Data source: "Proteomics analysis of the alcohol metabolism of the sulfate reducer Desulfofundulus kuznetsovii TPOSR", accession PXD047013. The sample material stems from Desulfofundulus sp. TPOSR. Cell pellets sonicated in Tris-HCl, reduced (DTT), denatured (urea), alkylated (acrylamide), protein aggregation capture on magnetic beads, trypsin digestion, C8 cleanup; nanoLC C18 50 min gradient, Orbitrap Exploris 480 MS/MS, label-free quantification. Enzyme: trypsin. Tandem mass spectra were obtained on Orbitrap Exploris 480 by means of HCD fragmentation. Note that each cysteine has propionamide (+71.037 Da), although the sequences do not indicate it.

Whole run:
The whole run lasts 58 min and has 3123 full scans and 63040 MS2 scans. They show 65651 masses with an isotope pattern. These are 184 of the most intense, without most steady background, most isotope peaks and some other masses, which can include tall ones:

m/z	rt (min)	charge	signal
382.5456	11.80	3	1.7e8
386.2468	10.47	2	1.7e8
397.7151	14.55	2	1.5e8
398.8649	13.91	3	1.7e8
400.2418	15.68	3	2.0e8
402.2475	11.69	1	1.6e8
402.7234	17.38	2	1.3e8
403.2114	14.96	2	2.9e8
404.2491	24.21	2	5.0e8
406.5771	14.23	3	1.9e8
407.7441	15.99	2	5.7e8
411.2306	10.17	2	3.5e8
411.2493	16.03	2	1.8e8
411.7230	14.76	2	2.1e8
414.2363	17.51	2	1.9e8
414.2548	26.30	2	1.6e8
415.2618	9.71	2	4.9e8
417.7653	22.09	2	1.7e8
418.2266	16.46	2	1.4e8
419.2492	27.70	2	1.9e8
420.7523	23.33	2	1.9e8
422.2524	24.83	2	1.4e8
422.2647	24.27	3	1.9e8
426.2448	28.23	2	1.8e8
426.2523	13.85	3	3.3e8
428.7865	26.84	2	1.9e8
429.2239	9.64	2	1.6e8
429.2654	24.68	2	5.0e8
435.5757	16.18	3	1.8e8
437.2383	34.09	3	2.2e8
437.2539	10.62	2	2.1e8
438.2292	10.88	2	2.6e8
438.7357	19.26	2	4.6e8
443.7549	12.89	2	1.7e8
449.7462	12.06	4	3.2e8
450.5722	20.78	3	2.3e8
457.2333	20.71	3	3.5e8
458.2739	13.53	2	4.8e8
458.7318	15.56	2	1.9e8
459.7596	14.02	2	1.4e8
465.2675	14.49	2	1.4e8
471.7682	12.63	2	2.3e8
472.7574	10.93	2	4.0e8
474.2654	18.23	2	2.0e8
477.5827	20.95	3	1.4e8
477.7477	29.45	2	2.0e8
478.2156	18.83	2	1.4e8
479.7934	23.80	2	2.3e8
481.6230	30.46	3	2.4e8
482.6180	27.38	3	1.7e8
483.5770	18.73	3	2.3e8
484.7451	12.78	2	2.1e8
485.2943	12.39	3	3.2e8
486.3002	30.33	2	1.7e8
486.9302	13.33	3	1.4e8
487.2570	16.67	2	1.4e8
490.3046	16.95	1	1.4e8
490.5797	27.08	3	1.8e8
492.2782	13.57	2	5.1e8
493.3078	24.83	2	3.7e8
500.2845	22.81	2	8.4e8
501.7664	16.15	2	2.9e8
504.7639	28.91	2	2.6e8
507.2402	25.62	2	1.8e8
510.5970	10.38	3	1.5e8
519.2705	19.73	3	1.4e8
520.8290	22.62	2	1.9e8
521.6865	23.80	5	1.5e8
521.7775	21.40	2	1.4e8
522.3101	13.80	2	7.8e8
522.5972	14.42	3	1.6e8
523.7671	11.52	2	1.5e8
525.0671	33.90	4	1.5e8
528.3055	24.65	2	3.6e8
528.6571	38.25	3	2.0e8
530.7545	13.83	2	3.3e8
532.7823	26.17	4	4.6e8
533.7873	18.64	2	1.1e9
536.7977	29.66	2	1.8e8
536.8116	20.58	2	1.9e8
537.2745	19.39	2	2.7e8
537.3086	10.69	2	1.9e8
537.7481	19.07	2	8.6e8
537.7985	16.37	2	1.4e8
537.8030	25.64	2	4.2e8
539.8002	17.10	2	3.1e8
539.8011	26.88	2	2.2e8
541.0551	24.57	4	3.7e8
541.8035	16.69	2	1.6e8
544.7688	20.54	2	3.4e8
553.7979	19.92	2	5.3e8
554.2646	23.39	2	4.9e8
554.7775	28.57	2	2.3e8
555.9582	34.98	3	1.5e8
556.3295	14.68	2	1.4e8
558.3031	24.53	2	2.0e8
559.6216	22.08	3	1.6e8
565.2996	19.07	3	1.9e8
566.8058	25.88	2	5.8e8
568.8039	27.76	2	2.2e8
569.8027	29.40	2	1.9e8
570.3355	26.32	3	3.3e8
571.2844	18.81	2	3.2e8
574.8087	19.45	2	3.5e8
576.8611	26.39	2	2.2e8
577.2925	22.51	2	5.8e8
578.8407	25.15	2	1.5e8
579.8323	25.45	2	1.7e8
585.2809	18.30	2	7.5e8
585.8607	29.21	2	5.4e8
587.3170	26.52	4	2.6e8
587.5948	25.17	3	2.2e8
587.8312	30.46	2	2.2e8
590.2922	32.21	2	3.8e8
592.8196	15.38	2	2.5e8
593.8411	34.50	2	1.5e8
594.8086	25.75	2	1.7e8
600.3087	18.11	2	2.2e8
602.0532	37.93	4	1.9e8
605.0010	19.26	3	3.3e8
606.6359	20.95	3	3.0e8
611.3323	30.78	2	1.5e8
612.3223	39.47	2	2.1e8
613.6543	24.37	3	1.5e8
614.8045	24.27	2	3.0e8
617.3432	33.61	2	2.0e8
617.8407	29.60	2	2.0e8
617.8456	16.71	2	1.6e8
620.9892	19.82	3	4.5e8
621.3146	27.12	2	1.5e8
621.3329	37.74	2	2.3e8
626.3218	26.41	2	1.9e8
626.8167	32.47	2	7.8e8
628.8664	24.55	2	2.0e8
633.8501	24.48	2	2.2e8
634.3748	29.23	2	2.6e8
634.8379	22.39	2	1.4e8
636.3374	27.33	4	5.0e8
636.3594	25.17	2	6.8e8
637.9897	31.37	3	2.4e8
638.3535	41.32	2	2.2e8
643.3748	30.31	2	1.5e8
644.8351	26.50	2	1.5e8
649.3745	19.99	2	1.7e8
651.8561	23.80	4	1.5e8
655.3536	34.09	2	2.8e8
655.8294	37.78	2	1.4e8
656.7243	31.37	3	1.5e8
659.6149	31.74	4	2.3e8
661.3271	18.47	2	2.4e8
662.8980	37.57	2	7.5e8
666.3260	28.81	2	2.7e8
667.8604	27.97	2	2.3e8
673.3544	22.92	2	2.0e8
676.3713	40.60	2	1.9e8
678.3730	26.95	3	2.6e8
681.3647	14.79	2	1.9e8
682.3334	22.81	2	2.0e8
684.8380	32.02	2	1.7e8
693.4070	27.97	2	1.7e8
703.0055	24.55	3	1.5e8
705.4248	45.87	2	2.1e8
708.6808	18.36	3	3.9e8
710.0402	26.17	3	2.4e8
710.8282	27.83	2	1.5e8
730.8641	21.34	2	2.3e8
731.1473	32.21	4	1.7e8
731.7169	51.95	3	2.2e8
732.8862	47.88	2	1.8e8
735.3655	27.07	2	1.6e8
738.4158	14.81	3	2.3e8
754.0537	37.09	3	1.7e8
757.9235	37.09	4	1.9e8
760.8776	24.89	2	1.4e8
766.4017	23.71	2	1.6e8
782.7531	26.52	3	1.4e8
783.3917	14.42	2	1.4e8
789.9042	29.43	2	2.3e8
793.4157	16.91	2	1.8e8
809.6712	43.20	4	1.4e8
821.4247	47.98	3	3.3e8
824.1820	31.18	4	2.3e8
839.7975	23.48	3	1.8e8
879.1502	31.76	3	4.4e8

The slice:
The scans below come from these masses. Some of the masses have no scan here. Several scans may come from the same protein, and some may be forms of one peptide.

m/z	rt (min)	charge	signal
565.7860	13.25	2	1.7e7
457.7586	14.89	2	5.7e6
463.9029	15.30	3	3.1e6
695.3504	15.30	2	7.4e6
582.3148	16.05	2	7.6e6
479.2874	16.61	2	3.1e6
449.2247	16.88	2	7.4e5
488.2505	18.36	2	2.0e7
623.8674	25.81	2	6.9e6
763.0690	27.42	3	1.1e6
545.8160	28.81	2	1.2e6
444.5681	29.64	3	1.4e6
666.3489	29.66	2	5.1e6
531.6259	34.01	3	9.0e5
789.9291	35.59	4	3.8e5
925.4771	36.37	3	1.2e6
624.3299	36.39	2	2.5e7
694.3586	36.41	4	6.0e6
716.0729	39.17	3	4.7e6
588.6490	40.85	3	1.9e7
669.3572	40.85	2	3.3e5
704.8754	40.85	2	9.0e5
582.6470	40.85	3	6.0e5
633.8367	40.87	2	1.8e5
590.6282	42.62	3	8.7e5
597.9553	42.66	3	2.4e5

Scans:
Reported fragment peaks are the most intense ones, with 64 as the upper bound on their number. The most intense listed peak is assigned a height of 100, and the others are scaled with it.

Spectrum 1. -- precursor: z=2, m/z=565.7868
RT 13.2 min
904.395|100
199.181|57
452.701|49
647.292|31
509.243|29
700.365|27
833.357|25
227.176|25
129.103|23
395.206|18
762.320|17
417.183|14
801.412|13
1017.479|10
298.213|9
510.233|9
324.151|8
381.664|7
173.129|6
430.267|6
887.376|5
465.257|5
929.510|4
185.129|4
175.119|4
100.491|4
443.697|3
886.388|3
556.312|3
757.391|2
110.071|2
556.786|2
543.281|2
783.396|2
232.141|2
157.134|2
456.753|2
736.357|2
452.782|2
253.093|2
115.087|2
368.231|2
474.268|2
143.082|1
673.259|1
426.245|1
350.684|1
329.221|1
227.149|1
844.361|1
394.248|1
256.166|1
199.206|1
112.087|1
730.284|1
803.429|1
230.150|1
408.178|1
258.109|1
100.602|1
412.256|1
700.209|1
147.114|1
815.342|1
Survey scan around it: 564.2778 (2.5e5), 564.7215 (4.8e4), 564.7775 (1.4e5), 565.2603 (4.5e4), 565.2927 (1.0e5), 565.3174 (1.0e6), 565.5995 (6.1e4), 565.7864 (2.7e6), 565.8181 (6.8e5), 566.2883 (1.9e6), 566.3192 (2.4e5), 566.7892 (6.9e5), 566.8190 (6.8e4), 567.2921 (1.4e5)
Fragment annotation: no ion series assigned
What it could be: not identified
Several fragments fit a peptide of similar m/z: SLKTPEEVAR (2+, m/z 565.32): y1 175.119, b3 329.221, b4 430.267, y4 474.268, y6 700.365, y7 801.412, y8 929.510

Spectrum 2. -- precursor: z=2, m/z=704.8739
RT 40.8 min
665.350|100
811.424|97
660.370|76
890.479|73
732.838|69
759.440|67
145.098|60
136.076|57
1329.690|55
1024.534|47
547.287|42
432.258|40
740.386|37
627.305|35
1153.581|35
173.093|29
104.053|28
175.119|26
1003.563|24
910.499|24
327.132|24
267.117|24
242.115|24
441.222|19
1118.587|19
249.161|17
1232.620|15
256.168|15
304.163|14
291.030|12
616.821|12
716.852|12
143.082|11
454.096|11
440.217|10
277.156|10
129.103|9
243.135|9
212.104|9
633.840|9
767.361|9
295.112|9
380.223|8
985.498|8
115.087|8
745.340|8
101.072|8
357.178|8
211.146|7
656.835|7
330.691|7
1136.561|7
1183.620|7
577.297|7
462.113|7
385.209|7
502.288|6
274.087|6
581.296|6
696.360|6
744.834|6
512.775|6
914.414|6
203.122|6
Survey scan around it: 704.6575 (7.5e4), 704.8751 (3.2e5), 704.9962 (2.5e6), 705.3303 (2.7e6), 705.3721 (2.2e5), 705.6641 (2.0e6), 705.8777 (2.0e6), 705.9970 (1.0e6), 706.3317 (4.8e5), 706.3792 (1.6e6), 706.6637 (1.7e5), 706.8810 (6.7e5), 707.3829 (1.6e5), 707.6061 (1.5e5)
Fragment annotation:
115.087 a2
143.082 b2
175.119 y1
256.168 b3
304.163 y2
357.178 int. LEN
385.209 b4
441.222 y3
512.775 y8++
577.297 y9++
581.296 b6-NH3
627.305 y4
633.840 y10++
696.360 prec-NH3++
740.386 y5
811.424 y6
910.499 y7
1024.534 y8
1136.561 y9-NH3
1153.581 y9
What it could be:
  AALENVALWHER [firm]
Protein: Adenylosuccinate lyase (SAMN02745219_02436, A0A1M6IVM6, Desulfofundulus thermosubterraneus)

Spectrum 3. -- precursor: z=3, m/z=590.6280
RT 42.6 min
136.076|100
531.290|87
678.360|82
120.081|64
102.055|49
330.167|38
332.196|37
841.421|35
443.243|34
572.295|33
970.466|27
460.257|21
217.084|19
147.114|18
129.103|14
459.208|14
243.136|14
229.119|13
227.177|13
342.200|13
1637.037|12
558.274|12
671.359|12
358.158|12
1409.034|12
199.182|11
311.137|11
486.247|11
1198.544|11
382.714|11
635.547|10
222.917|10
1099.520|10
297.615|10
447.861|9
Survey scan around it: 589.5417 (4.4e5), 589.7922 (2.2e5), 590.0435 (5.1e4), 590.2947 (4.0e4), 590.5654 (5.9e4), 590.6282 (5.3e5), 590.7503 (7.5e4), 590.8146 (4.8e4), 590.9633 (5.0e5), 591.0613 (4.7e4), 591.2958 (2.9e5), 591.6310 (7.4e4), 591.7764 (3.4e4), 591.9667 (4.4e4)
Fragment annotation:
102.055 imm(E)
120.081 imm(F)
129.103 y1-H2O
136.076 imm(Y)
147.114 y1
199.182 int. IL-CO
217.084 b2
227.177 int. IL
229.119 int. DI
243.136 int. LE
330.167 b3
332.196 y3
443.243 b4
460.257 y4
531.290 y5
572.295 b5
671.359 b6
678.360 y6
841.421 y7
970.466 y8
1099.520 y9
What it could be:
  TDILEVEEYFAQGQK [firm]
Protein: Adenylosuccinate lyase (SAMN02745219_02436, A0A1M6IVM6, Desulfofundulus thermosubterraneus)

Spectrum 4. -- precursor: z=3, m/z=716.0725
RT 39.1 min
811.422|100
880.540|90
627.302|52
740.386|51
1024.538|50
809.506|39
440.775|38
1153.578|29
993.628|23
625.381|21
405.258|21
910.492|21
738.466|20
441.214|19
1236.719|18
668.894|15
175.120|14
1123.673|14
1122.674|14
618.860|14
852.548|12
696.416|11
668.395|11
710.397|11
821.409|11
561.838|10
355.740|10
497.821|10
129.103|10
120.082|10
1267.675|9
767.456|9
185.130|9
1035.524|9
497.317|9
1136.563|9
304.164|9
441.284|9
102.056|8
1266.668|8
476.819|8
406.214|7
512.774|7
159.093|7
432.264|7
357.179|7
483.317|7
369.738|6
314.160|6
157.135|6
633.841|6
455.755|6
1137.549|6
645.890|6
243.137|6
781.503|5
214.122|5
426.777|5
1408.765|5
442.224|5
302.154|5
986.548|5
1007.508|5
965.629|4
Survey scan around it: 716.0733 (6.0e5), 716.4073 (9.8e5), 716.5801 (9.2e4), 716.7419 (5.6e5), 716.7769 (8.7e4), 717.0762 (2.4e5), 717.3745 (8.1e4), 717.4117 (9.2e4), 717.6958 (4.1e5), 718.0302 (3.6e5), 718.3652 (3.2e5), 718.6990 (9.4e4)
Against scan 2, the neutral mass is about 737.46 Da heavier. Shared peaks include scan 2's y4, y5, y6, y7, y8, y8++, y9 and y10++. Moved by the same mass: that scan's b2 to 880.540 (b9 here), b3 to 993.628 (b10 here), b4 to 1122.674 (b11 here).
Fragment annotation:
102.056 imm(E)
157.135 int. AL-CO
159.093 imm(W)
175.120 y1
185.130 int. AL
214.122 int. NV
243.137 int. LE
304.164 y2
314.160 y4++
357.179 int. LEN
369.738 b7++
405.258 b8++
406.214 y6++
432.264 b9-NH3++
440.775 b9++
455.755 y7++
497.317 b10++
497.821 b10++ isotope
512.774 y8++
561.838 b11++
618.860 b12++
625.381 b6
627.302 y4
633.841 y10++
668.395 b13++
668.894 b13++ isotope
710.397 prec-NH3+++
738.466 b7
740.386 y5
809.506 b8
811.422 y6
852.548 a9
880.540 b9
910.492 y7
965.629 a10
986.548 b18++
993.628 b10
1007.508 y8-NH3
1024.538 y8
1122.674 b11
1123.673 b11 isotope
1136.563 y9-NH3
1153.578 y9
1236.719 b12
1266.668 y10
1267.675 y10 isotope
What it could be:
  ILRGNALAALENVALWHER [firm]
Protein: Adenylosuccinate lyase (SAMN02745219_02436, A0A1M6IVM6, Desulfofundulus thermosubterraneus)

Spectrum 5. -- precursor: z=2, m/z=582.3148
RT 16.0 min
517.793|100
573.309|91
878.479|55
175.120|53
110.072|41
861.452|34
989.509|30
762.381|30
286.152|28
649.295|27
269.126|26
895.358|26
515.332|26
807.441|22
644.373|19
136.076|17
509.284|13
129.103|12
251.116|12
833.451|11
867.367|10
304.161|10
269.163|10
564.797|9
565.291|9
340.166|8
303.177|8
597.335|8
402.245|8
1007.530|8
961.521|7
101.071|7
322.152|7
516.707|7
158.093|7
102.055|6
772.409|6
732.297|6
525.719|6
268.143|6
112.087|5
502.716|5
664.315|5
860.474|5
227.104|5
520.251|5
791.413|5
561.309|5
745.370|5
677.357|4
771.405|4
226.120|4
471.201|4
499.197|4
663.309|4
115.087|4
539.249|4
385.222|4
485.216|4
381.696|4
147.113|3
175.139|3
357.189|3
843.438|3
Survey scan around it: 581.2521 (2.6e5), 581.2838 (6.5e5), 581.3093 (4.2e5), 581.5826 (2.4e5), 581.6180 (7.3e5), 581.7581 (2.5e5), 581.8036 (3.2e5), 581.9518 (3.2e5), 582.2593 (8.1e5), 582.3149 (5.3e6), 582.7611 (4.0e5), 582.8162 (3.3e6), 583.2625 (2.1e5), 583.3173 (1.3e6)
Fragment annotation:
101.071 imm(Q)
102.055 a1
112.087 imm(R-NH3)
136.076 imm(Y)
158.093 y1-NH3
175.120 y1
268.143 b2-H2O
269.126 b2-NH3
286.152 b2
303.177 y2
340.166 b3-NH3
357.189 b3
381.696 b6++
385.222 y3-NH3
402.245 y3
509.284 y8-NH3++
515.332 y4
517.793 y8++
520.251 b4
573.309 prec-H2O++
644.373 y5
649.295 b5
762.381 b6
807.441 y6
833.451 a7
843.438 b7-H2O
860.474 y7-H2O
861.452 b7
878.479 y7
989.509 b8
What it could be:
  ERAYELVQR [firm]
Protein: Adenylosuccinate lyase (SAMN02745219_02436, A0A1M6IVM6, Desulfofundulus thermosubterraneus)

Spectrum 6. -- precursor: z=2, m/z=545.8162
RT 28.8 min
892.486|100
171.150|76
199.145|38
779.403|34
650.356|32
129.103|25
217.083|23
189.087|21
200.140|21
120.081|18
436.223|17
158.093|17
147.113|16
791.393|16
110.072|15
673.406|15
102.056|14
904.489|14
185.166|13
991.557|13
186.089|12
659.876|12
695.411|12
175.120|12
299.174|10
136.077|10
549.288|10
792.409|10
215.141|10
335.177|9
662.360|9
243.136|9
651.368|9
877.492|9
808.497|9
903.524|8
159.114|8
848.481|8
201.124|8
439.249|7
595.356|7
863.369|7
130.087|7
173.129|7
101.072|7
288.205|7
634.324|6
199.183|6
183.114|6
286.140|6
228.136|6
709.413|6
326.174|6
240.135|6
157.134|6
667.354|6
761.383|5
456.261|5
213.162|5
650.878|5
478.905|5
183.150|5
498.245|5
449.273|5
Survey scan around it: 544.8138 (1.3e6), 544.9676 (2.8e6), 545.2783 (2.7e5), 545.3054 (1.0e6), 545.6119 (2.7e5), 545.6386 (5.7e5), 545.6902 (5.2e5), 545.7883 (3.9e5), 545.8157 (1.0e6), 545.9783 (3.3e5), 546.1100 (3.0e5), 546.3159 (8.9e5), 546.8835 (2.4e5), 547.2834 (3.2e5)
Fragment annotation:
102.056 imm(E)
129.103 y1-H2O
130.087 y1-NH3
147.113 y1
171.150 a2
185.166 int. VL-CO
199.145 b2
213.162 int. VL
215.141 int. TL
243.136 int. LE
335.177 y3
436.223 y4
650.356 y6
761.383 y7-H2O
779.403 y7
892.486 y8
991.557 y9
What it could be:
  VVLETLTGMK [firm]
Protein: Delta-aminolevulinic acid dehydratase (SAMN02745219_03070, A0A1M6L797, Desulfofundulus thermosubterraneus)

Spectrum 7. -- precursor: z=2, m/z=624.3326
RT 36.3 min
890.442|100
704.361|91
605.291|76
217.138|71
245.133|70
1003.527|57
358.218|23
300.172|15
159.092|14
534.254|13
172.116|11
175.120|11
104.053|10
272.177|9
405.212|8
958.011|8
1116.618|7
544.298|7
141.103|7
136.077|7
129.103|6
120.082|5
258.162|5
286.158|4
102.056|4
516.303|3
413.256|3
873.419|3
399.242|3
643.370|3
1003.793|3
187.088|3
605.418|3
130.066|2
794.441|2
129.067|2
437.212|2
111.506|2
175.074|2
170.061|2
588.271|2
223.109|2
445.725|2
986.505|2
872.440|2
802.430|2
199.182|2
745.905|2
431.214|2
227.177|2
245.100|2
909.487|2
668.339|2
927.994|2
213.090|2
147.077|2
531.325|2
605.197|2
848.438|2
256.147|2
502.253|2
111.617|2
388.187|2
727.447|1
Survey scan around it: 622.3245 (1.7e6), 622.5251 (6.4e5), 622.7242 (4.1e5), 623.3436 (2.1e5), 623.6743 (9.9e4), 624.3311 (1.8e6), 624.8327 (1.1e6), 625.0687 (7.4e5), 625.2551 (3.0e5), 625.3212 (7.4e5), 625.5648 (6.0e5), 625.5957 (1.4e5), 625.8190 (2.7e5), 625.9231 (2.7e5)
Fragment annotation:
102.056 imm(E)
104.053 imm(M)
159.092 imm(W)
175.120 y1
199.182 int. LL-CO
217.138 a2
227.177 int. LL
245.133 b2
258.162 int. WV-CO
272.177 int. LW-CO
286.158 int. WV
300.172 int. LW
358.218 b3
388.187 y3-NH3
399.242 int. LWV
405.212 y3
413.256 int. LLW
437.212 y7-NH3++
445.725 y7++
516.303 a4
534.254 y4
544.298 b4
588.271 y5-NH3
605.291 y5
643.370 b5
704.361 y6
873.419 y7-NH3
890.442 y7
986.505 y8-NH3
1003.527 y8
1116.618 y9
What it could be:
  MLLWVAETER [firm]
Protein: Adenylosuccinate lyase (SAMN02745219_02436, A0A1M6IVM6, Desulfofundulus thermosubterraneus)

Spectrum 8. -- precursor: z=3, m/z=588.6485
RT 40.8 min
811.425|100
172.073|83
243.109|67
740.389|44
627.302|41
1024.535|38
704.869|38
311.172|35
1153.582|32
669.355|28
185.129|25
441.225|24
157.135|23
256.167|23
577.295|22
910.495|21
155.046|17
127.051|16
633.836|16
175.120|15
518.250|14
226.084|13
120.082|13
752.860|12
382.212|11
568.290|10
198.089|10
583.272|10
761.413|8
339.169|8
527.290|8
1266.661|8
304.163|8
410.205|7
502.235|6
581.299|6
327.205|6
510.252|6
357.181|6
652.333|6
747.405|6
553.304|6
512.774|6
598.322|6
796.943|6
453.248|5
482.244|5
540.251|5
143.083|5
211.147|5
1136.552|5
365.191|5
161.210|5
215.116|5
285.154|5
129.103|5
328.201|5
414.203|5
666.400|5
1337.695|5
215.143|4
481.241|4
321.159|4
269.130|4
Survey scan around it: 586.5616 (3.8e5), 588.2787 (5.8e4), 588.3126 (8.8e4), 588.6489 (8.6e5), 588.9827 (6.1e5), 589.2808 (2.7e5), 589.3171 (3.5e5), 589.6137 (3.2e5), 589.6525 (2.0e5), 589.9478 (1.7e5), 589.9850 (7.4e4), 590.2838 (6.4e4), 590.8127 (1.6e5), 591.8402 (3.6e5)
Relative to scan 2, this peptide measures about 355.19 Da heavier. The two peak together, so the shorter may have broken off the longer in the ion source. Recurring here: scan 2's y3, y4, y6, y7, y8++, y9, y9++ and y10++. Moved by the same mass: scan 2's b4 to 740.389 (b8 here).
Fragment annotation:
143.083 int. AA
155.046 b2-NH3
157.135 int. AL-CO
172.073 b2
175.120 y1
185.129 int. AL
215.116 a3
226.084 b3-NH3
243.109 b3
256.167 int. ALA
304.163 y2
327.205 int. ALAA
339.169 b4-NH3
357.181 int. LEN
410.205 b5-NH3
414.203 int. ENVA
441.225 y3
481.241 b6-NH3
512.774 y8++
568.290 y9-H2O++
577.295 y9++
627.302 y4
633.836 y10++
669.355 y11++
704.869 y12++
740.389 b8
761.413 y13++
796.943 y14++
811.425 y6
910.495 y7
1024.535 b11
1136.552 y9-NH3
1153.582 y9
1266.661 y10
1337.695 y11
What it could be:
  GNALAALENVALWHER [firm]
Protein: Adenylosuccinate lyase (SAMN02745219_02436, A0A1M6IVM6, Desulfofundulus thermosubterraneus)

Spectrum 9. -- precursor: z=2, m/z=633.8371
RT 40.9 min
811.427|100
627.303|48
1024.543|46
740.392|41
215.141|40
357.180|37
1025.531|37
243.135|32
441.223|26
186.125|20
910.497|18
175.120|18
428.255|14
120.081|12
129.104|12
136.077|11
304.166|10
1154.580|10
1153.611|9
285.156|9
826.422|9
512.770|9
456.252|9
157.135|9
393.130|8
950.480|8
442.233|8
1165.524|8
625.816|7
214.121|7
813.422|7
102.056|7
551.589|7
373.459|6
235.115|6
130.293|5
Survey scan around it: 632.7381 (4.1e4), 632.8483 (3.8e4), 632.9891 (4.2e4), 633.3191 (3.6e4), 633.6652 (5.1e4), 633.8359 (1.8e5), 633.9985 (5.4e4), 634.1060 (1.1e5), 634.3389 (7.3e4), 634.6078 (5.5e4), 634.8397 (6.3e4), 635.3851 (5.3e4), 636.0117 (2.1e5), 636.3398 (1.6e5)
Compared with scan 2, the neutral mass is about 142.07 Da lighter. The two peak together, so the shorter may have broken off the longer in the ion source. The peaks in common include that scan's y2, y3, y4, y5, y6, y7, y8 and y8++. Shifted by that mass: scan 2's b4 to 243.135 (b2 here).
Fragment annotation:
102.056 imm(E)
175.120 y1
186.125 int. NV-CO
214.121 int. NV
215.141 a2
243.135 b2
285.156 int. NVA
304.166 y2
357.180 b3
428.255 a4
441.223 y3
456.252 b4
512.770 y8++
627.303 y4
740.392 y5
811.427 y6
910.497 y7
1024.543 y8
What it could be:
  LENVALWHER [firm]
Protein: Adenylosuccinate lyase (SAMN02745219_02436, A0A1M6IVM6, Desulfofundulus thermosubterraneus)

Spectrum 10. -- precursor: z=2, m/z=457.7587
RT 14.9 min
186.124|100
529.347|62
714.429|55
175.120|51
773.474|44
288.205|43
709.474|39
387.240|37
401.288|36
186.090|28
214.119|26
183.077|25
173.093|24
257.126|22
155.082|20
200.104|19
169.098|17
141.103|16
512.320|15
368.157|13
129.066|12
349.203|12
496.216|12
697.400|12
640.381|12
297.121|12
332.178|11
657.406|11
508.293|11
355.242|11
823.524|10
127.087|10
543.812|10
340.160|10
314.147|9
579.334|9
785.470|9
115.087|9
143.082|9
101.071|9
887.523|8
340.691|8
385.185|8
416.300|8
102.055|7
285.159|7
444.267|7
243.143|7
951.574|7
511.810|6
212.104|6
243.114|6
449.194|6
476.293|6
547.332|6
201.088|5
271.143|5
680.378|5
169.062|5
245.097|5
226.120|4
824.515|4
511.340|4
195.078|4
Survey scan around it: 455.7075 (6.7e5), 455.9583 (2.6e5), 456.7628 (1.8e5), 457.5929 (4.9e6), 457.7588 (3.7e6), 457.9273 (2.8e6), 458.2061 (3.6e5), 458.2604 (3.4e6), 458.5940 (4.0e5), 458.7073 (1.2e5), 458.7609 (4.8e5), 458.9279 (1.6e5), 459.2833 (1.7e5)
Fragment annotation:
101.071 imm(Q)
102.055 a1
173.093 a2
175.120 y1
183.077 b2-H2O
201.088 b2
257.126 int. AGQ
288.205 y2
314.147 int. GQQ
349.203 y6-NH3++
368.157 b4-H2O
385.185 int. AGQQ
401.288 y3
496.216 b5-H2O
511.340 y4-H2O
512.320 y4-NH3
529.347 y4
640.381 y5-NH3
657.406 y5
697.400 y6-NH3
714.429 y6
785.470 y7
What it could be:
  EAGQQILR [firm]
Protein: Adenylosuccinate lyase (SAMN02745219_02436, A0A1M6IVM6, Desulfofundulus thermosubterraneus)

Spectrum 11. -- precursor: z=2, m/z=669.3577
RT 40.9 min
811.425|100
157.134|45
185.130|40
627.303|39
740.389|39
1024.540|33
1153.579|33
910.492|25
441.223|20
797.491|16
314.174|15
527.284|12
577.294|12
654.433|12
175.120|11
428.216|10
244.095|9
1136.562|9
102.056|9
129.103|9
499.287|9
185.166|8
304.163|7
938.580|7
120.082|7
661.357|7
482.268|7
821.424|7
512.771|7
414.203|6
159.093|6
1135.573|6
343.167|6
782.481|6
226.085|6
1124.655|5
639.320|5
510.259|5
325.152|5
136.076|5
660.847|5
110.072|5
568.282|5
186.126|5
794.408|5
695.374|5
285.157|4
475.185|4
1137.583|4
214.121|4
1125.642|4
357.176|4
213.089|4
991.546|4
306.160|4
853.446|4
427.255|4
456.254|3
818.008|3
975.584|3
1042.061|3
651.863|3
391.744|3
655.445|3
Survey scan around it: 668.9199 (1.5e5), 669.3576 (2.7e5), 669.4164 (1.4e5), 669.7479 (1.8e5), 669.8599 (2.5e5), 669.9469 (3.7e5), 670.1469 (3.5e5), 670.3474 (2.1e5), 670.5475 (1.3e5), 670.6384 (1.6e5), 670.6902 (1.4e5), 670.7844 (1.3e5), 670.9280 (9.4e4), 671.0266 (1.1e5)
Relative to scan 2, this peptide measures about 71.03 Da lighter. The two peak together, so the shorter may have broken off the longer in the ion source. Recurring here: that scan's y4, y5, y6, y7, y8, y8++, y9 and y9++. Shifted by that mass: scan 2's b3 to 185.130 (b2 here), b4 to 314.174 (b3 here).
Fragment annotation:
102.056 imm(E)
110.072 imm(H)
157.134 a2
159.093 imm(W)
175.120 y1
185.130 b2
186.126 int. NV-CO
214.121 int. NV
226.085 int. EN-H2O
244.095 int. EN
285.157 int. NVA
304.163 y2
314.174 b3
357.176 int. LEN
414.203 int. ENVA
428.216 b4
441.223 y3
499.287 a5
510.259 b5-NH3
512.771 y8++
527.284 b5
577.294 y9++
627.303 y4
660.847 prec-NH3++
740.389 y5
811.425 y6
910.492 y7
1024.540 y8
1135.573 y9-H2O
1136.562 y9-NH3
1153.579 y9
What it could be:
  ALENVALWHER [firm]
Protein: Adenylosuccinate lyase (SAMN02745219_02436, A0A1M6IVM6, Desulfofundulus thermosubterraneus)

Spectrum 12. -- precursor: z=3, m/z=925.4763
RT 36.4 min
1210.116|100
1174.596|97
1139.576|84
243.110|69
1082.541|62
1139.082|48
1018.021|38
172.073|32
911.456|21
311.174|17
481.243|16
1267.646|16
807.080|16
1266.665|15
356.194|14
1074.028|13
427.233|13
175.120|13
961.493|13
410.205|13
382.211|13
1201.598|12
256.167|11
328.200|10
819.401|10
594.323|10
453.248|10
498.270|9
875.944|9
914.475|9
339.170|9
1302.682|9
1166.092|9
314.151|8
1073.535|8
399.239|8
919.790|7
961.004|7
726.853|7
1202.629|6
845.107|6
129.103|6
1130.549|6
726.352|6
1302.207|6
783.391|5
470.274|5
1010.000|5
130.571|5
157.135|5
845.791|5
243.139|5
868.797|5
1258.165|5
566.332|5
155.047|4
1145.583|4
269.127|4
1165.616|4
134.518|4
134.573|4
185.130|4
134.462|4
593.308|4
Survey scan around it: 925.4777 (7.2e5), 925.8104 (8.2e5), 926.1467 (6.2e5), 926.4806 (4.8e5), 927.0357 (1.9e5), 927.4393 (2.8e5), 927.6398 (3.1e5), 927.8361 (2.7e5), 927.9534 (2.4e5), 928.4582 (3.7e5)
Against scan 8, the neutral mass is about 1010.48 Da heavier. Recurring here: scan 8's b2, b3 and y1. Moved by the same mass, divided by the ion's charge: scan 8's y8++ to 1018.021 (y17++ here), y9++ to 1082.541 (y18++ here), y10++ to 1139.082 (y19++ here), y11++ to 1174.596 (y20++ here), y12++ to 1210.116 (y21++ here).
Fragment annotation:
155.047 b2-NH3
157.135 int. AL-CO
172.073 b2
175.120 y1
185.130 int. AL
243.110 b3
256.167 int. ALA
328.200 a4
339.170 b4-NH3
356.194 b4
399.239 a5
410.205 b5-NH3
427.233 b5
470.274 a6
481.243 b6-NH3
498.270 b6
593.308 y10++
594.323 b7-NH3
726.352 y12++
726.853 y12++ isotope
783.391 y7-H2O
819.401 y13++
875.944 y14++
911.456 y15++
914.475 y8
919.790 prec-NH3+++
961.004 y16++
1018.021 y17++
1073.535 y18-H2O++
1074.028 y18-NH3++
1082.541 y18++
1130.549 y19-NH3++
1139.082 y19++
1139.576 y19++ isotope
1166.092 y20-NH3++
1174.596 y20++
1201.598 y21-NH3++
1210.116 y21++
1258.165 y22-NH3++
1266.665 y22++
What it could be:
  GNALAALENVALWHERDISHSSVER [firm]
Protein: Adenylosuccinate lyase (SAMN02745219_02436, A0A1M6IVM6, Desulfofundulus thermosubterraneus)

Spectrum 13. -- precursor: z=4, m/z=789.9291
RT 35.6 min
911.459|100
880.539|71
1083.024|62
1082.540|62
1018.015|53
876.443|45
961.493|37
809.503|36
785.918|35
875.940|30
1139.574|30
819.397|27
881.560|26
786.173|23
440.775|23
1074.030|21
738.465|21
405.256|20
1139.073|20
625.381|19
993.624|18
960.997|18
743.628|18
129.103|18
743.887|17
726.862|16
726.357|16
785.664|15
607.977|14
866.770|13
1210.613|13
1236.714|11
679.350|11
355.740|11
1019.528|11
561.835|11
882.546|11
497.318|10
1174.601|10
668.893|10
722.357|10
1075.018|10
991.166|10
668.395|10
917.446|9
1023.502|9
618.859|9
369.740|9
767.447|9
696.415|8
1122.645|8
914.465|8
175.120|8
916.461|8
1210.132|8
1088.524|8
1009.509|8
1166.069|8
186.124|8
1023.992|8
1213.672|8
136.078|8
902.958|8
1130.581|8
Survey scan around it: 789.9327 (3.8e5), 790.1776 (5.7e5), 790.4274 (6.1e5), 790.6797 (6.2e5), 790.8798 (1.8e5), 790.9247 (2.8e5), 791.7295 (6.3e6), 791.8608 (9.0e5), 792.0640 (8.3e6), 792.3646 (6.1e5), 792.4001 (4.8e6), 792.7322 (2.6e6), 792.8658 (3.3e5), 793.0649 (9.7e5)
Compared with scan 12, this peptide measures about 382.28 Da heavier. The peaks in common include that scan's y14++, y15++, y16++, y17++, y18++, y19++, y20++ and y21++. Shifted by that mass: that scan's b3 to 625.381 (b6 here), b4 to 738.465 (b7 here), b5 to 809.503 (b8 here), b6 to 880.539 (b9 here).
Fragment annotation:
175.120 y1
369.740 b7++
405.256 b8++
440.775 b9++
497.318 b10++
561.835 b11++
607.977 y15+++
618.859 b12++
625.381 b6
668.395 b13++
668.893 b13++ isotope
726.357 y12++
726.862 y12++ isotope
738.465 b7
785.664 prec-NH3++++
785.918 prec-NH3++++ isotope
786.173 prec-NH3++++ 2nd isotope
809.503 b8
819.397 y13++
875.940 y14++
876.443 y14++ isotope
880.539 b9
911.459 y15++
914.465 y8
960.997 y16++
961.493 y16++ isotope
993.624 b10
1009.509 y17-NH3++
1018.015 y17++
1074.030 y18-NH3++
1082.540 y18++
1139.073 y19++
1139.574 y19++ isotope
1174.601 y20++
1210.132 y21++
1213.672 b22-NH3++
1236.714 b12
What it could be:
  ILRGNALAALENVALWHERDISHSSVER [good]
Protein: Adenylosuccinate lyase (SAMN02745219_02436, A0A1M6IVM6, Desulfofundulus thermosubterraneus)

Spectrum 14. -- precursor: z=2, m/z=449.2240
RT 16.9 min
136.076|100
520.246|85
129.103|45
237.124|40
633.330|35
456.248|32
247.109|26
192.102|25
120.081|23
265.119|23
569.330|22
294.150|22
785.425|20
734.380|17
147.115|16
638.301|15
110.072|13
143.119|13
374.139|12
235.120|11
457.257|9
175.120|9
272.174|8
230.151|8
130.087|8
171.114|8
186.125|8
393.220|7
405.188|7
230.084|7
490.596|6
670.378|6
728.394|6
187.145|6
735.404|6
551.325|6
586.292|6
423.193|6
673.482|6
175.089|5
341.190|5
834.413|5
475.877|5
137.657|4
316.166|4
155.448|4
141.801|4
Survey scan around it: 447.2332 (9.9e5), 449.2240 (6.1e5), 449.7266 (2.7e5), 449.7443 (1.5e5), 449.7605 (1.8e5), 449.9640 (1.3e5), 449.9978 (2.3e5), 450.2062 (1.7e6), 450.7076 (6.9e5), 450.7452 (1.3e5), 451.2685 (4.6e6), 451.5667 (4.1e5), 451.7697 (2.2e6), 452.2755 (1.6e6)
Fragment annotation:
129.103 y1-H2O
130.087 y1-NH3
136.076 imm(Y)
147.115 y1
230.151 y2-CH4SO
237.124 a2
247.109 b2-H2O
265.119 b2
294.150 y2
374.139 int. PEM[Oxidation]
423.193 y3
456.248 y4-CH4SO
520.246 y4
569.330 y5-CH4SO
586.292 b5-H2O
633.330 y5
670.378 y6-CH4SO
734.380 y6
What it could be:
  YTLPEM[Oxidation]K [firm]
Protein: Adenylosuccinate lyase (SAMN02745219_02436, A0A1M6IVM6, Desulfofundulus thermosubterraneus)

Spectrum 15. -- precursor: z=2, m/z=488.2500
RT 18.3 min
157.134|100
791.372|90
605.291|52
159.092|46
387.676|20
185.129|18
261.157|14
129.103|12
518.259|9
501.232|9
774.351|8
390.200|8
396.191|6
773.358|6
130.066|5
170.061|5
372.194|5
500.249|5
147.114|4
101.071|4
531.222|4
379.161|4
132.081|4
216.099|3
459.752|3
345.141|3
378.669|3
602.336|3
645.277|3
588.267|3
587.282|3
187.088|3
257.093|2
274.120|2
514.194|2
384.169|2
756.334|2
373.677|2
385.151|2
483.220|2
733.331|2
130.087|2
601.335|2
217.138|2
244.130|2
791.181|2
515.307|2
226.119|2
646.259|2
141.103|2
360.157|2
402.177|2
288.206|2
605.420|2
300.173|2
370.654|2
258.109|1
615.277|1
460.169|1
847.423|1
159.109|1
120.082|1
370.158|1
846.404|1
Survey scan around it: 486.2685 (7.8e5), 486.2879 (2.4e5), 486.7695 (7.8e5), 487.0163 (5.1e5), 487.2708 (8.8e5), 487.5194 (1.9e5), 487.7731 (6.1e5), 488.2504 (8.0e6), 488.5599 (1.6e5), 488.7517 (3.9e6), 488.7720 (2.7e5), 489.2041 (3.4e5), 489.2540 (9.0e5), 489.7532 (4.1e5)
Fragment annotation:
101.071 imm(Q)
129.103 y1-H2O
130.087 y1-NH3
147.114 y1
157.134 a2
159.092 imm(W)
185.129 b2
216.099 int. SQ
244.130 y2-NH3
258.109 int. QE
261.157 y2
274.120 int. WS
300.173 int. IW
345.141 int. SQE
384.169 int. WSQ-H2O
387.676 y6-NH3++
390.200 y3
396.191 y6++
402.177 int. WSQ
500.249 y4-H2O
501.232 y4-NH3
518.259 y4
531.222 int. WSQE
587.282 y5-H2O
588.267 y5-NH3
605.291 y5
773.358 y6-H2O
774.351 y6-NH3
791.372 y6
What it could be:
  AIWSQENK [firm]
Protein: Adenylosuccinate lyase (SAMN02745219_02436, A0A1M6IVM6, Desulfofundulus thermosubterraneus)

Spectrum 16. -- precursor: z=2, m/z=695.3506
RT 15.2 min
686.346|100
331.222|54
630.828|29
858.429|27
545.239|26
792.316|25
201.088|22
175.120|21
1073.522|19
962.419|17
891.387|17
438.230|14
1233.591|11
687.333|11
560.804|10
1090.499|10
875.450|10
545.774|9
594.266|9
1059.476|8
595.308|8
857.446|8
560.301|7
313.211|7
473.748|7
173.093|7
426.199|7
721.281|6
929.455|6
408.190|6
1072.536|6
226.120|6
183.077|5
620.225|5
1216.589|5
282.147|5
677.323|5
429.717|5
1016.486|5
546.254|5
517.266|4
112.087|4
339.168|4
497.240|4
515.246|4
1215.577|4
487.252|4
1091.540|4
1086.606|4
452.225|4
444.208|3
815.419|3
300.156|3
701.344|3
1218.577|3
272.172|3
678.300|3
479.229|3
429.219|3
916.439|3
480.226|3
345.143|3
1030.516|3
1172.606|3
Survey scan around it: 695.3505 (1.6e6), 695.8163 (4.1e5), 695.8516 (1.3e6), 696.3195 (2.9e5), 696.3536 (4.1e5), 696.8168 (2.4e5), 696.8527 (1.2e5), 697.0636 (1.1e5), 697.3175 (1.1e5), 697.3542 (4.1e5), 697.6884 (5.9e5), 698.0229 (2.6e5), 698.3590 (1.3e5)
Fragment annotation:
112.087 imm(R-NH3)
173.093 a2
175.120 y1
183.077 b2-H2O
201.088 b2
226.120 int. PQ
282.147 b3-H2O
300.156 b3
313.211 y2-H2O
331.222 y2
339.168 b4-H2O
426.199 b5-H2O
429.219 y3-NH3
429.717 y7-NH3++
438.230 y7++
444.208 b5
473.748 y8++
487.252 a6
497.240 b6-H2O
515.246 b6
517.266 y9++
545.239 int. PQFGD
545.774 y10++
595.308 y11++
630.828 y12++
686.346 prec-H2O++
701.344 int. PQFGDR
857.446 y7-H2O
858.429 y7-NH3
875.450 y7
929.455 y8-NH3
1016.486 y9-NH3
1059.476 b11
1072.536 y10-H2O
1073.522 y10-NH3
1215.577 b12
1216.589 b12 isotope
What it could be:
  EAVGSAPQFGDRR [firm]
Protein: Delta-aminolevulinic acid dehydratase (SAMN02745219_03070, A0A1M6L797, Desulfofundulus thermosubterraneus)

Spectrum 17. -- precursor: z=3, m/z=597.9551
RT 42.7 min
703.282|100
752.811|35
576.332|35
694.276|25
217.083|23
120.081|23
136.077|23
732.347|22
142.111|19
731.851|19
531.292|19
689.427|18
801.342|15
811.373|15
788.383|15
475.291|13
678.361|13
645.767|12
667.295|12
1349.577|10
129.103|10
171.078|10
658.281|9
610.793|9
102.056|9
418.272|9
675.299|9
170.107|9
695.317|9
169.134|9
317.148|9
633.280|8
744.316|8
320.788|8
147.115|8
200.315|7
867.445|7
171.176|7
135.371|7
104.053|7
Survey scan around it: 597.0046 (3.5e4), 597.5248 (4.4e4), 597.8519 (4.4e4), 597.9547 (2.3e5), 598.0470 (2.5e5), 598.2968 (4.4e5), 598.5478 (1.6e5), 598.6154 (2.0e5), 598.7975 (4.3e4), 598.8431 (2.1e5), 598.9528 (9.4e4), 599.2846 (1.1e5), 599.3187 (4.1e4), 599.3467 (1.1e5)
Compared with scan 3, this peptide measures about 21.98 Da heavier. The peaks in common include that scan's b2, y1, y5 and y6.
Fragment annotation:
102.056 imm(E)
120.081 imm(F)
129.103 y1-H2O
136.077 imm(Y)
147.115 y1
217.083 b2
531.292 y5
610.793 y10++
675.299 y11++
678.361 y6
731.851 y12++
732.347 y12++ isotope
788.383 y13++
1349.577 y11
What it could be:
  TDILEVEEYFAQGQK with a sodium ion in place of a proton (+21.982 Da) (unlocalised) [good]
Protein: Adenylosuccinate lyase (SAMN02745219_02436, A0A1M6IVM6, Desulfofundulus thermosubterraneus)

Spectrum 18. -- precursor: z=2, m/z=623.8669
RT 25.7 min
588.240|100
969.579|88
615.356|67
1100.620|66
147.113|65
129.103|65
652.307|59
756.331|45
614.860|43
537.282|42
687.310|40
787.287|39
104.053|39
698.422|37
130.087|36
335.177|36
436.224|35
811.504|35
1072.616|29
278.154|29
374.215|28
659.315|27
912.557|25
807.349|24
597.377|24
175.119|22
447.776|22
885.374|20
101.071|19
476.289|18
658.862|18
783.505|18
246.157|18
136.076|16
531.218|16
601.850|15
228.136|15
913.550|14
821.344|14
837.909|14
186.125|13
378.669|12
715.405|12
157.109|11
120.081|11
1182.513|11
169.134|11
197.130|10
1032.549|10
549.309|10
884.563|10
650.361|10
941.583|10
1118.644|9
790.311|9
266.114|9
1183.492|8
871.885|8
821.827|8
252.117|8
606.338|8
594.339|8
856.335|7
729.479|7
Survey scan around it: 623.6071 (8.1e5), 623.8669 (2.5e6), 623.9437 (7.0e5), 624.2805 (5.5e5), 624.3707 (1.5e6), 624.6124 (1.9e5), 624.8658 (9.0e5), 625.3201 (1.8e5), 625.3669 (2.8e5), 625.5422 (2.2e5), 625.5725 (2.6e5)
Compared with scan 6, the neutral mass is about 156.10 Da heavier. Shared peaks include that scan's y1, y3, y4 and y6.
Fragment annotation:
104.053 imm(M)
129.103 y1-H2O
130.087 y1-NH3
147.113 y1
278.154 y2
335.177 y3
436.224 y4
447.776 b8-H2O++
476.289 b9-H2O++
549.309 y5
597.377 b5
614.860 prec-H2O++
615.356 prec-NH3++
650.361 y6
698.422 b6
811.504 b7
884.563 a8
912.557 b8
941.583 a9
969.579 b9
1072.616 y10-H2O
1100.620 b10
What it could be:
  RVVLETLTGMK [firm]
Protein: Delta-aminolevulinic acid dehydratase (SAMN02745219_03070, A0A1M6L797, Desulfofundulus thermosubterraneus)

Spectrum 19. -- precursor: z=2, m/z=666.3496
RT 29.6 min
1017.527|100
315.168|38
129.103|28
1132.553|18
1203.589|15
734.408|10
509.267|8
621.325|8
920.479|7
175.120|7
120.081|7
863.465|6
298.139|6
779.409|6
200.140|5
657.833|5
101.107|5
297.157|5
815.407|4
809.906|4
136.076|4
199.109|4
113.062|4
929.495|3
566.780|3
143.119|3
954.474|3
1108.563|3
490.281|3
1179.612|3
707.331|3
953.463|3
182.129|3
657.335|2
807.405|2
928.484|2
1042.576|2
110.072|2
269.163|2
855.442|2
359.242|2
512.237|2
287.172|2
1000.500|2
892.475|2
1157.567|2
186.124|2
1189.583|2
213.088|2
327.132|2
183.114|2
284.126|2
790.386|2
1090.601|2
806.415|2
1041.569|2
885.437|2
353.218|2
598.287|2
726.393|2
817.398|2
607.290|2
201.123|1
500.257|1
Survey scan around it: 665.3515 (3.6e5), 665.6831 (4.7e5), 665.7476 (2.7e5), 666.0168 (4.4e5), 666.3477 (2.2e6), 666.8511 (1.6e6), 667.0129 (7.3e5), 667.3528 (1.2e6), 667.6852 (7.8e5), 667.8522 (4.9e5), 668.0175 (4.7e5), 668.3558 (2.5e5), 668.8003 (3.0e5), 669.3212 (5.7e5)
Fragment annotation:
101.107 a1
175.120 y1
182.129 b2-H2O
183.114 b2-NH3
200.140 b2
213.088 int. DP
284.126 int. ADP
287.172 a3
297.157 b3-H2O
298.139 b3-NH3
315.168 b3
359.242 y3
490.281 y4
500.257 y9-H2O++
509.267 y9++
566.780 y10++
598.287 b6
621.325 y5
657.335 prec-H2O++
657.833 prec-NH3++
734.408 y6
920.479 y8
1000.500 y9-NH3
1017.527 y9
1132.553 y10
1157.567 b11
1203.589 y11
What it could be:
  KADPGELMMALR [firm]
Protein: Quinone-modifying oxidoreductase subunit QmoC (SAMN02745219_03062, A0A1M6L5C9, Desulfofundulus thermosubterraneus)
Probable second peptide in the scan: RTTQNVDILFVTSDASAR (3+, m/z 665.35): y7 707.331, b7 815.407, b8 928.484, b9 1041.569

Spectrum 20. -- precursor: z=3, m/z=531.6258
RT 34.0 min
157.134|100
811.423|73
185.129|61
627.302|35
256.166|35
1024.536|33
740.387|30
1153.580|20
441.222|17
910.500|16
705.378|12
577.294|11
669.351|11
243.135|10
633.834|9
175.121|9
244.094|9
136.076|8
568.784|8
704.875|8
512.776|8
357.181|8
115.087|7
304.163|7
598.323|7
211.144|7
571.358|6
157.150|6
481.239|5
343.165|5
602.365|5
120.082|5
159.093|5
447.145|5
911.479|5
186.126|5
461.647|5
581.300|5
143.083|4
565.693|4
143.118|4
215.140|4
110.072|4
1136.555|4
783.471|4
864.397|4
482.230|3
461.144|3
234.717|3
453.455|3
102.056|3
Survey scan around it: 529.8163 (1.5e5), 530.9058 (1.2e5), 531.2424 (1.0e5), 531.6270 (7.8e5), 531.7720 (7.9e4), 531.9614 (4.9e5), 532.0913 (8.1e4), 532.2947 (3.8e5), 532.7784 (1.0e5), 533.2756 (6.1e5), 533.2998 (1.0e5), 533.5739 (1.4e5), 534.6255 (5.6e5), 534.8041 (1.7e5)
Relative to scan 8, the neutral mass is about 171.07 Da lighter. Shared peaks include that scan's y6, y7, y8++, y9, y9++, y10++, y11++ and y12++.
Fragment annotation:
102.056 imm(E)
110.072 imm(H)
115.087 int. AA-CO
143.083 int. AA
157.134 a2
159.093 imm(W)
175.121 y1
185.129 b2
215.140 int. LE-CO
243.135 int. LE
244.094 int. EN
256.166 b3
304.163 y2
343.165 int. ENV
357.181 int. LEN
441.222 y3
512.776 y8++
568.784 y9-NH3++
577.294 y9++
627.302 y4
633.834 y10++
669.351 y11++
704.875 y12++
705.378 y12++ isotope
740.387 y5
811.423 y6
910.500 y7
1024.536 y8
1136.555 y9-NH3
1153.580 y9
What it could be:
  ALAALENVALWHER [firm]
Protein: Adenylosuccinate lyase (SAMN02745219_02436, A0A1M6IVM6, Desulfofundulus thermosubterraneus)

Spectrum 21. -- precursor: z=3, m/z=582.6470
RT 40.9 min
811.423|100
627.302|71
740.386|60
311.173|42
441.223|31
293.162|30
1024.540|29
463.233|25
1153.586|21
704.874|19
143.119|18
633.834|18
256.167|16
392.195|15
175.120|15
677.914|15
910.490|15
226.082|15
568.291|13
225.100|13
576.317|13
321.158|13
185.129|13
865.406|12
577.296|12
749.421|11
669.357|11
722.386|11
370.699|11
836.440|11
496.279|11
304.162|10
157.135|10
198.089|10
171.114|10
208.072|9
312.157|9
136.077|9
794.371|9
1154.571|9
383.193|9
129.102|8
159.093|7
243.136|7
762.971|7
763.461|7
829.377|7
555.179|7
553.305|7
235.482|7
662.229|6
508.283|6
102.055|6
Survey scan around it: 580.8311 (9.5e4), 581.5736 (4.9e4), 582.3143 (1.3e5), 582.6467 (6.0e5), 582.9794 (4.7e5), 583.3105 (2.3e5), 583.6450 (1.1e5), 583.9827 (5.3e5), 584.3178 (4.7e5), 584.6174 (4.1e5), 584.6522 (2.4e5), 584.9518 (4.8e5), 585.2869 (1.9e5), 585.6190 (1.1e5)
Fragment annotation: no ion series assigned
What it could be: not identified

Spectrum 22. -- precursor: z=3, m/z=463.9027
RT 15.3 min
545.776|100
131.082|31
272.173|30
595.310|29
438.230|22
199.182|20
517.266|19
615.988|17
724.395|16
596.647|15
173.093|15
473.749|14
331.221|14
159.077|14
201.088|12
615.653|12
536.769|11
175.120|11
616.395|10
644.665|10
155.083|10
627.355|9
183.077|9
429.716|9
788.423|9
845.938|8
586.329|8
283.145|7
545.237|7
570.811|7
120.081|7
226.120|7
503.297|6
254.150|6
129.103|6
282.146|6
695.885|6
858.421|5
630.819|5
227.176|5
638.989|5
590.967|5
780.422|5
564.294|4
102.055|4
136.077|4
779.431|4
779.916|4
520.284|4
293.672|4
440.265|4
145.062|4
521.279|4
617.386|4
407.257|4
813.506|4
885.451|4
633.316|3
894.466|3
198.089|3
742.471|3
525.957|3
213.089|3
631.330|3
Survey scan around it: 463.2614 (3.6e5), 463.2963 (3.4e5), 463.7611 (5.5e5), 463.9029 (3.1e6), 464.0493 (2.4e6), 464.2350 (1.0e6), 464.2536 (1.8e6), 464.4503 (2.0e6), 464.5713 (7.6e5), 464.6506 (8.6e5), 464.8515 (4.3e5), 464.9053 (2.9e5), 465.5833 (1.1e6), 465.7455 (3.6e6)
The same neutral mass as scan 16, in a different charge state and at about the same time. Recurring here: that scan's b2, y1, y2, y7++, y8++, y9++, y10++ and y11++.
Fragment annotation:
102.055 a1
120.081 imm(F)
131.082 int. SA-CO
145.062 int. GS
159.077 int. SA
173.093 a2
175.120 y1
183.077 b2-H2O
201.088 b2
226.120 int. PQ
282.146 b3-H2O
331.221 y2
429.716 y7-NH3++
438.230 y7++
473.749 y8++
517.266 y9++
536.769 y10-H2O++
545.237 int. PQFGD
545.776 y10++
595.310 y11++
633.316 y5-NH3
858.421 y7-NH3
What it could be:
  EAVGSAPQFGDRR [firm]
Protein: Delta-aminolevulinic acid dehydratase (SAMN02745219_03070, A0A1M6L797, Desulfofundulus thermosubterraneus)

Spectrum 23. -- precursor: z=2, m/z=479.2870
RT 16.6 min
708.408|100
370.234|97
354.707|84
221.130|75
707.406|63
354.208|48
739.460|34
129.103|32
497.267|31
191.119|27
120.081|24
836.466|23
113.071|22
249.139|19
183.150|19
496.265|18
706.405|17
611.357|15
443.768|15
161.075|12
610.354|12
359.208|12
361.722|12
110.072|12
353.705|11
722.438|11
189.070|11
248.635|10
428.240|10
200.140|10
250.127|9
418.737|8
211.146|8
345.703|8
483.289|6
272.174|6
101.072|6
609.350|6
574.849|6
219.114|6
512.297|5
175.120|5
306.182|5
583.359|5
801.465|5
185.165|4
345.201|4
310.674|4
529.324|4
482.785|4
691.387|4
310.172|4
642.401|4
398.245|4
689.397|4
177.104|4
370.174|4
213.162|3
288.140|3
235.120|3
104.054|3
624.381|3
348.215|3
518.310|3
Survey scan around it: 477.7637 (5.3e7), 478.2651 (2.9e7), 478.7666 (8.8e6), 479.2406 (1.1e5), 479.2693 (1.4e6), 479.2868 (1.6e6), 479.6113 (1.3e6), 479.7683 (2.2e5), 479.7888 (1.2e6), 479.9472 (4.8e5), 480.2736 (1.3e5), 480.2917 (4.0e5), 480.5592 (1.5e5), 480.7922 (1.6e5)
Fragment annotation:
120.081 imm(F)
175.120 y1
191.119 a2
219.114 b2
272.174 y2
361.722 y6-NH3++
370.234 y6++
443.768 y7++
512.297 y4-NH3
529.324 y4
642.401 y5
722.438 y6-NH3
739.460 y6
What it could be:
  AFPITRPR [firm]
Protein: Delta-aminolevulinic acid dehydratase (SAMN02745219_03070, A0A1M6L797, Desulfofundulus thermosubterraneus)
Probable second peptide in the scan: TFPLHSPR (2+, m/z 477.76): y3 359.208, y4 496.265, y5 609.350, y6 706.405

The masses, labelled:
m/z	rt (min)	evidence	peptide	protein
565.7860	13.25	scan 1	unlabelled	-
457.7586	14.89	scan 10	EAGQQILR	Adenylosuccinate lyase (A0A1M6IVM6)
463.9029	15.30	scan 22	EAVGSAPQFGDRR	Delta-aminolevulinic acid dehydratase (A0A1M6L797)
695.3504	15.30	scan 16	EAVGSAPQFGDRR	Delta-aminolevulinic acid dehydratase (A0A1M6L797)
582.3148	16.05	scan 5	ERAYELVQR	Adenylosuccinate lyase (A0A1M6IVM6)
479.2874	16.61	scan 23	AFPITRPR	Delta-aminolevulinic acid dehydratase (A0A1M6L797)
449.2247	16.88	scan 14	YTLPEM[Oxidation]K	Adenylosuccinate lyase (A0A1M6IVM6)
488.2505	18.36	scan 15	AIWSQENK	Adenylosuccinate lyase (A0A1M6IVM6)
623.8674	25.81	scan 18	RVVLETLTGMK	Delta-aminolevulinic acid dehydratase (A0A1M6L797)
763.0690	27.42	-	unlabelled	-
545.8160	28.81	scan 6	VVLETLTGMK	Delta-aminolevulinic acid dehydratase (A0A1M6L797)
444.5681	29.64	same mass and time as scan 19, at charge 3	KADPGELMMALR	Quinone-modifying oxidoreductase subunit QmoC (A0A1M6L5C9)
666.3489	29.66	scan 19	KADPGELMMALR	Quinone-modifying oxidoreductase subunit QmoC (A0A1M6L5C9)
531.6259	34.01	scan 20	ALAALENVALWHER	Adenylosuccinate lyase (A0A1M6IVM6)
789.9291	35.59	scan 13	ILRGNALAALENVALWHERDISHSSVER	Adenylosuccinate lyase (A0A1M6IVM6)
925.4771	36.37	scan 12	GNALAALENVALWHERDISHSSVER	Adenylosuccinate lyase (A0A1M6IVM6)
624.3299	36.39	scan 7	MLLWVAETER	Adenylosuccinate lyase (A0A1M6IVM6)
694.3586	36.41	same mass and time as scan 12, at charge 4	GNALAALENVALWHERDISHSSVER	Adenylosuccinate lyase (A0A1M6IVM6)
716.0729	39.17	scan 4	ILRGNALAALENVALWHER	Adenylosuccinate lyase (A0A1M6IVM6)
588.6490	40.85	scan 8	GNALAALENVALWHER	Adenylosuccinate lyase (A0A1M6IVM6)
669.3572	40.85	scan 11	ALENVALWHER	Adenylosuccinate lyase (A0A1M6IVM6)
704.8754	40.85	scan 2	AALENVALWHER	Adenylosuccinate lyase (A0A1M6IVM6)
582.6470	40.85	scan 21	unlabelled	-
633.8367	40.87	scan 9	LENVALWHER	Adenylosuccinate lyase (A0A1M6IVM6)
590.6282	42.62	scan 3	TDILEVEEYFAQGQK	Adenylosuccinate lyase (A0A1M6IVM6)
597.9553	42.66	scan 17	TDILEVEEYFAQGQK plus a sodium ion in place of a proton (+21.982 Da), site not determined	Adenylosuccinate lyase (A0A1M6IVM6)

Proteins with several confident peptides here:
- Scans 2, 3, 4, 5, 7, 8, 9, 10, 11, 12, 13, 14, 15, 17 and 20: 14 peptides of Adenylosuccinate lyase (SAMN02745219_02436, A0A1M6IVM6, Desulfofundulus thermosubterraneus). These scans cover residues 5-19, 108-115, 154-163, 246-260, 283-310 and 369-377 of its 430 residues.
- Scans 6, 16, 18, 22 and 23: 4 peptides of Delta-aminolevulinic acid dehydratase (SAMN02745219_03070, A0A1M6L797, Desulfofundulus thermosubterraneus). These scans cover residues 2-9, 206-218 and 293-303 of its 325 residues.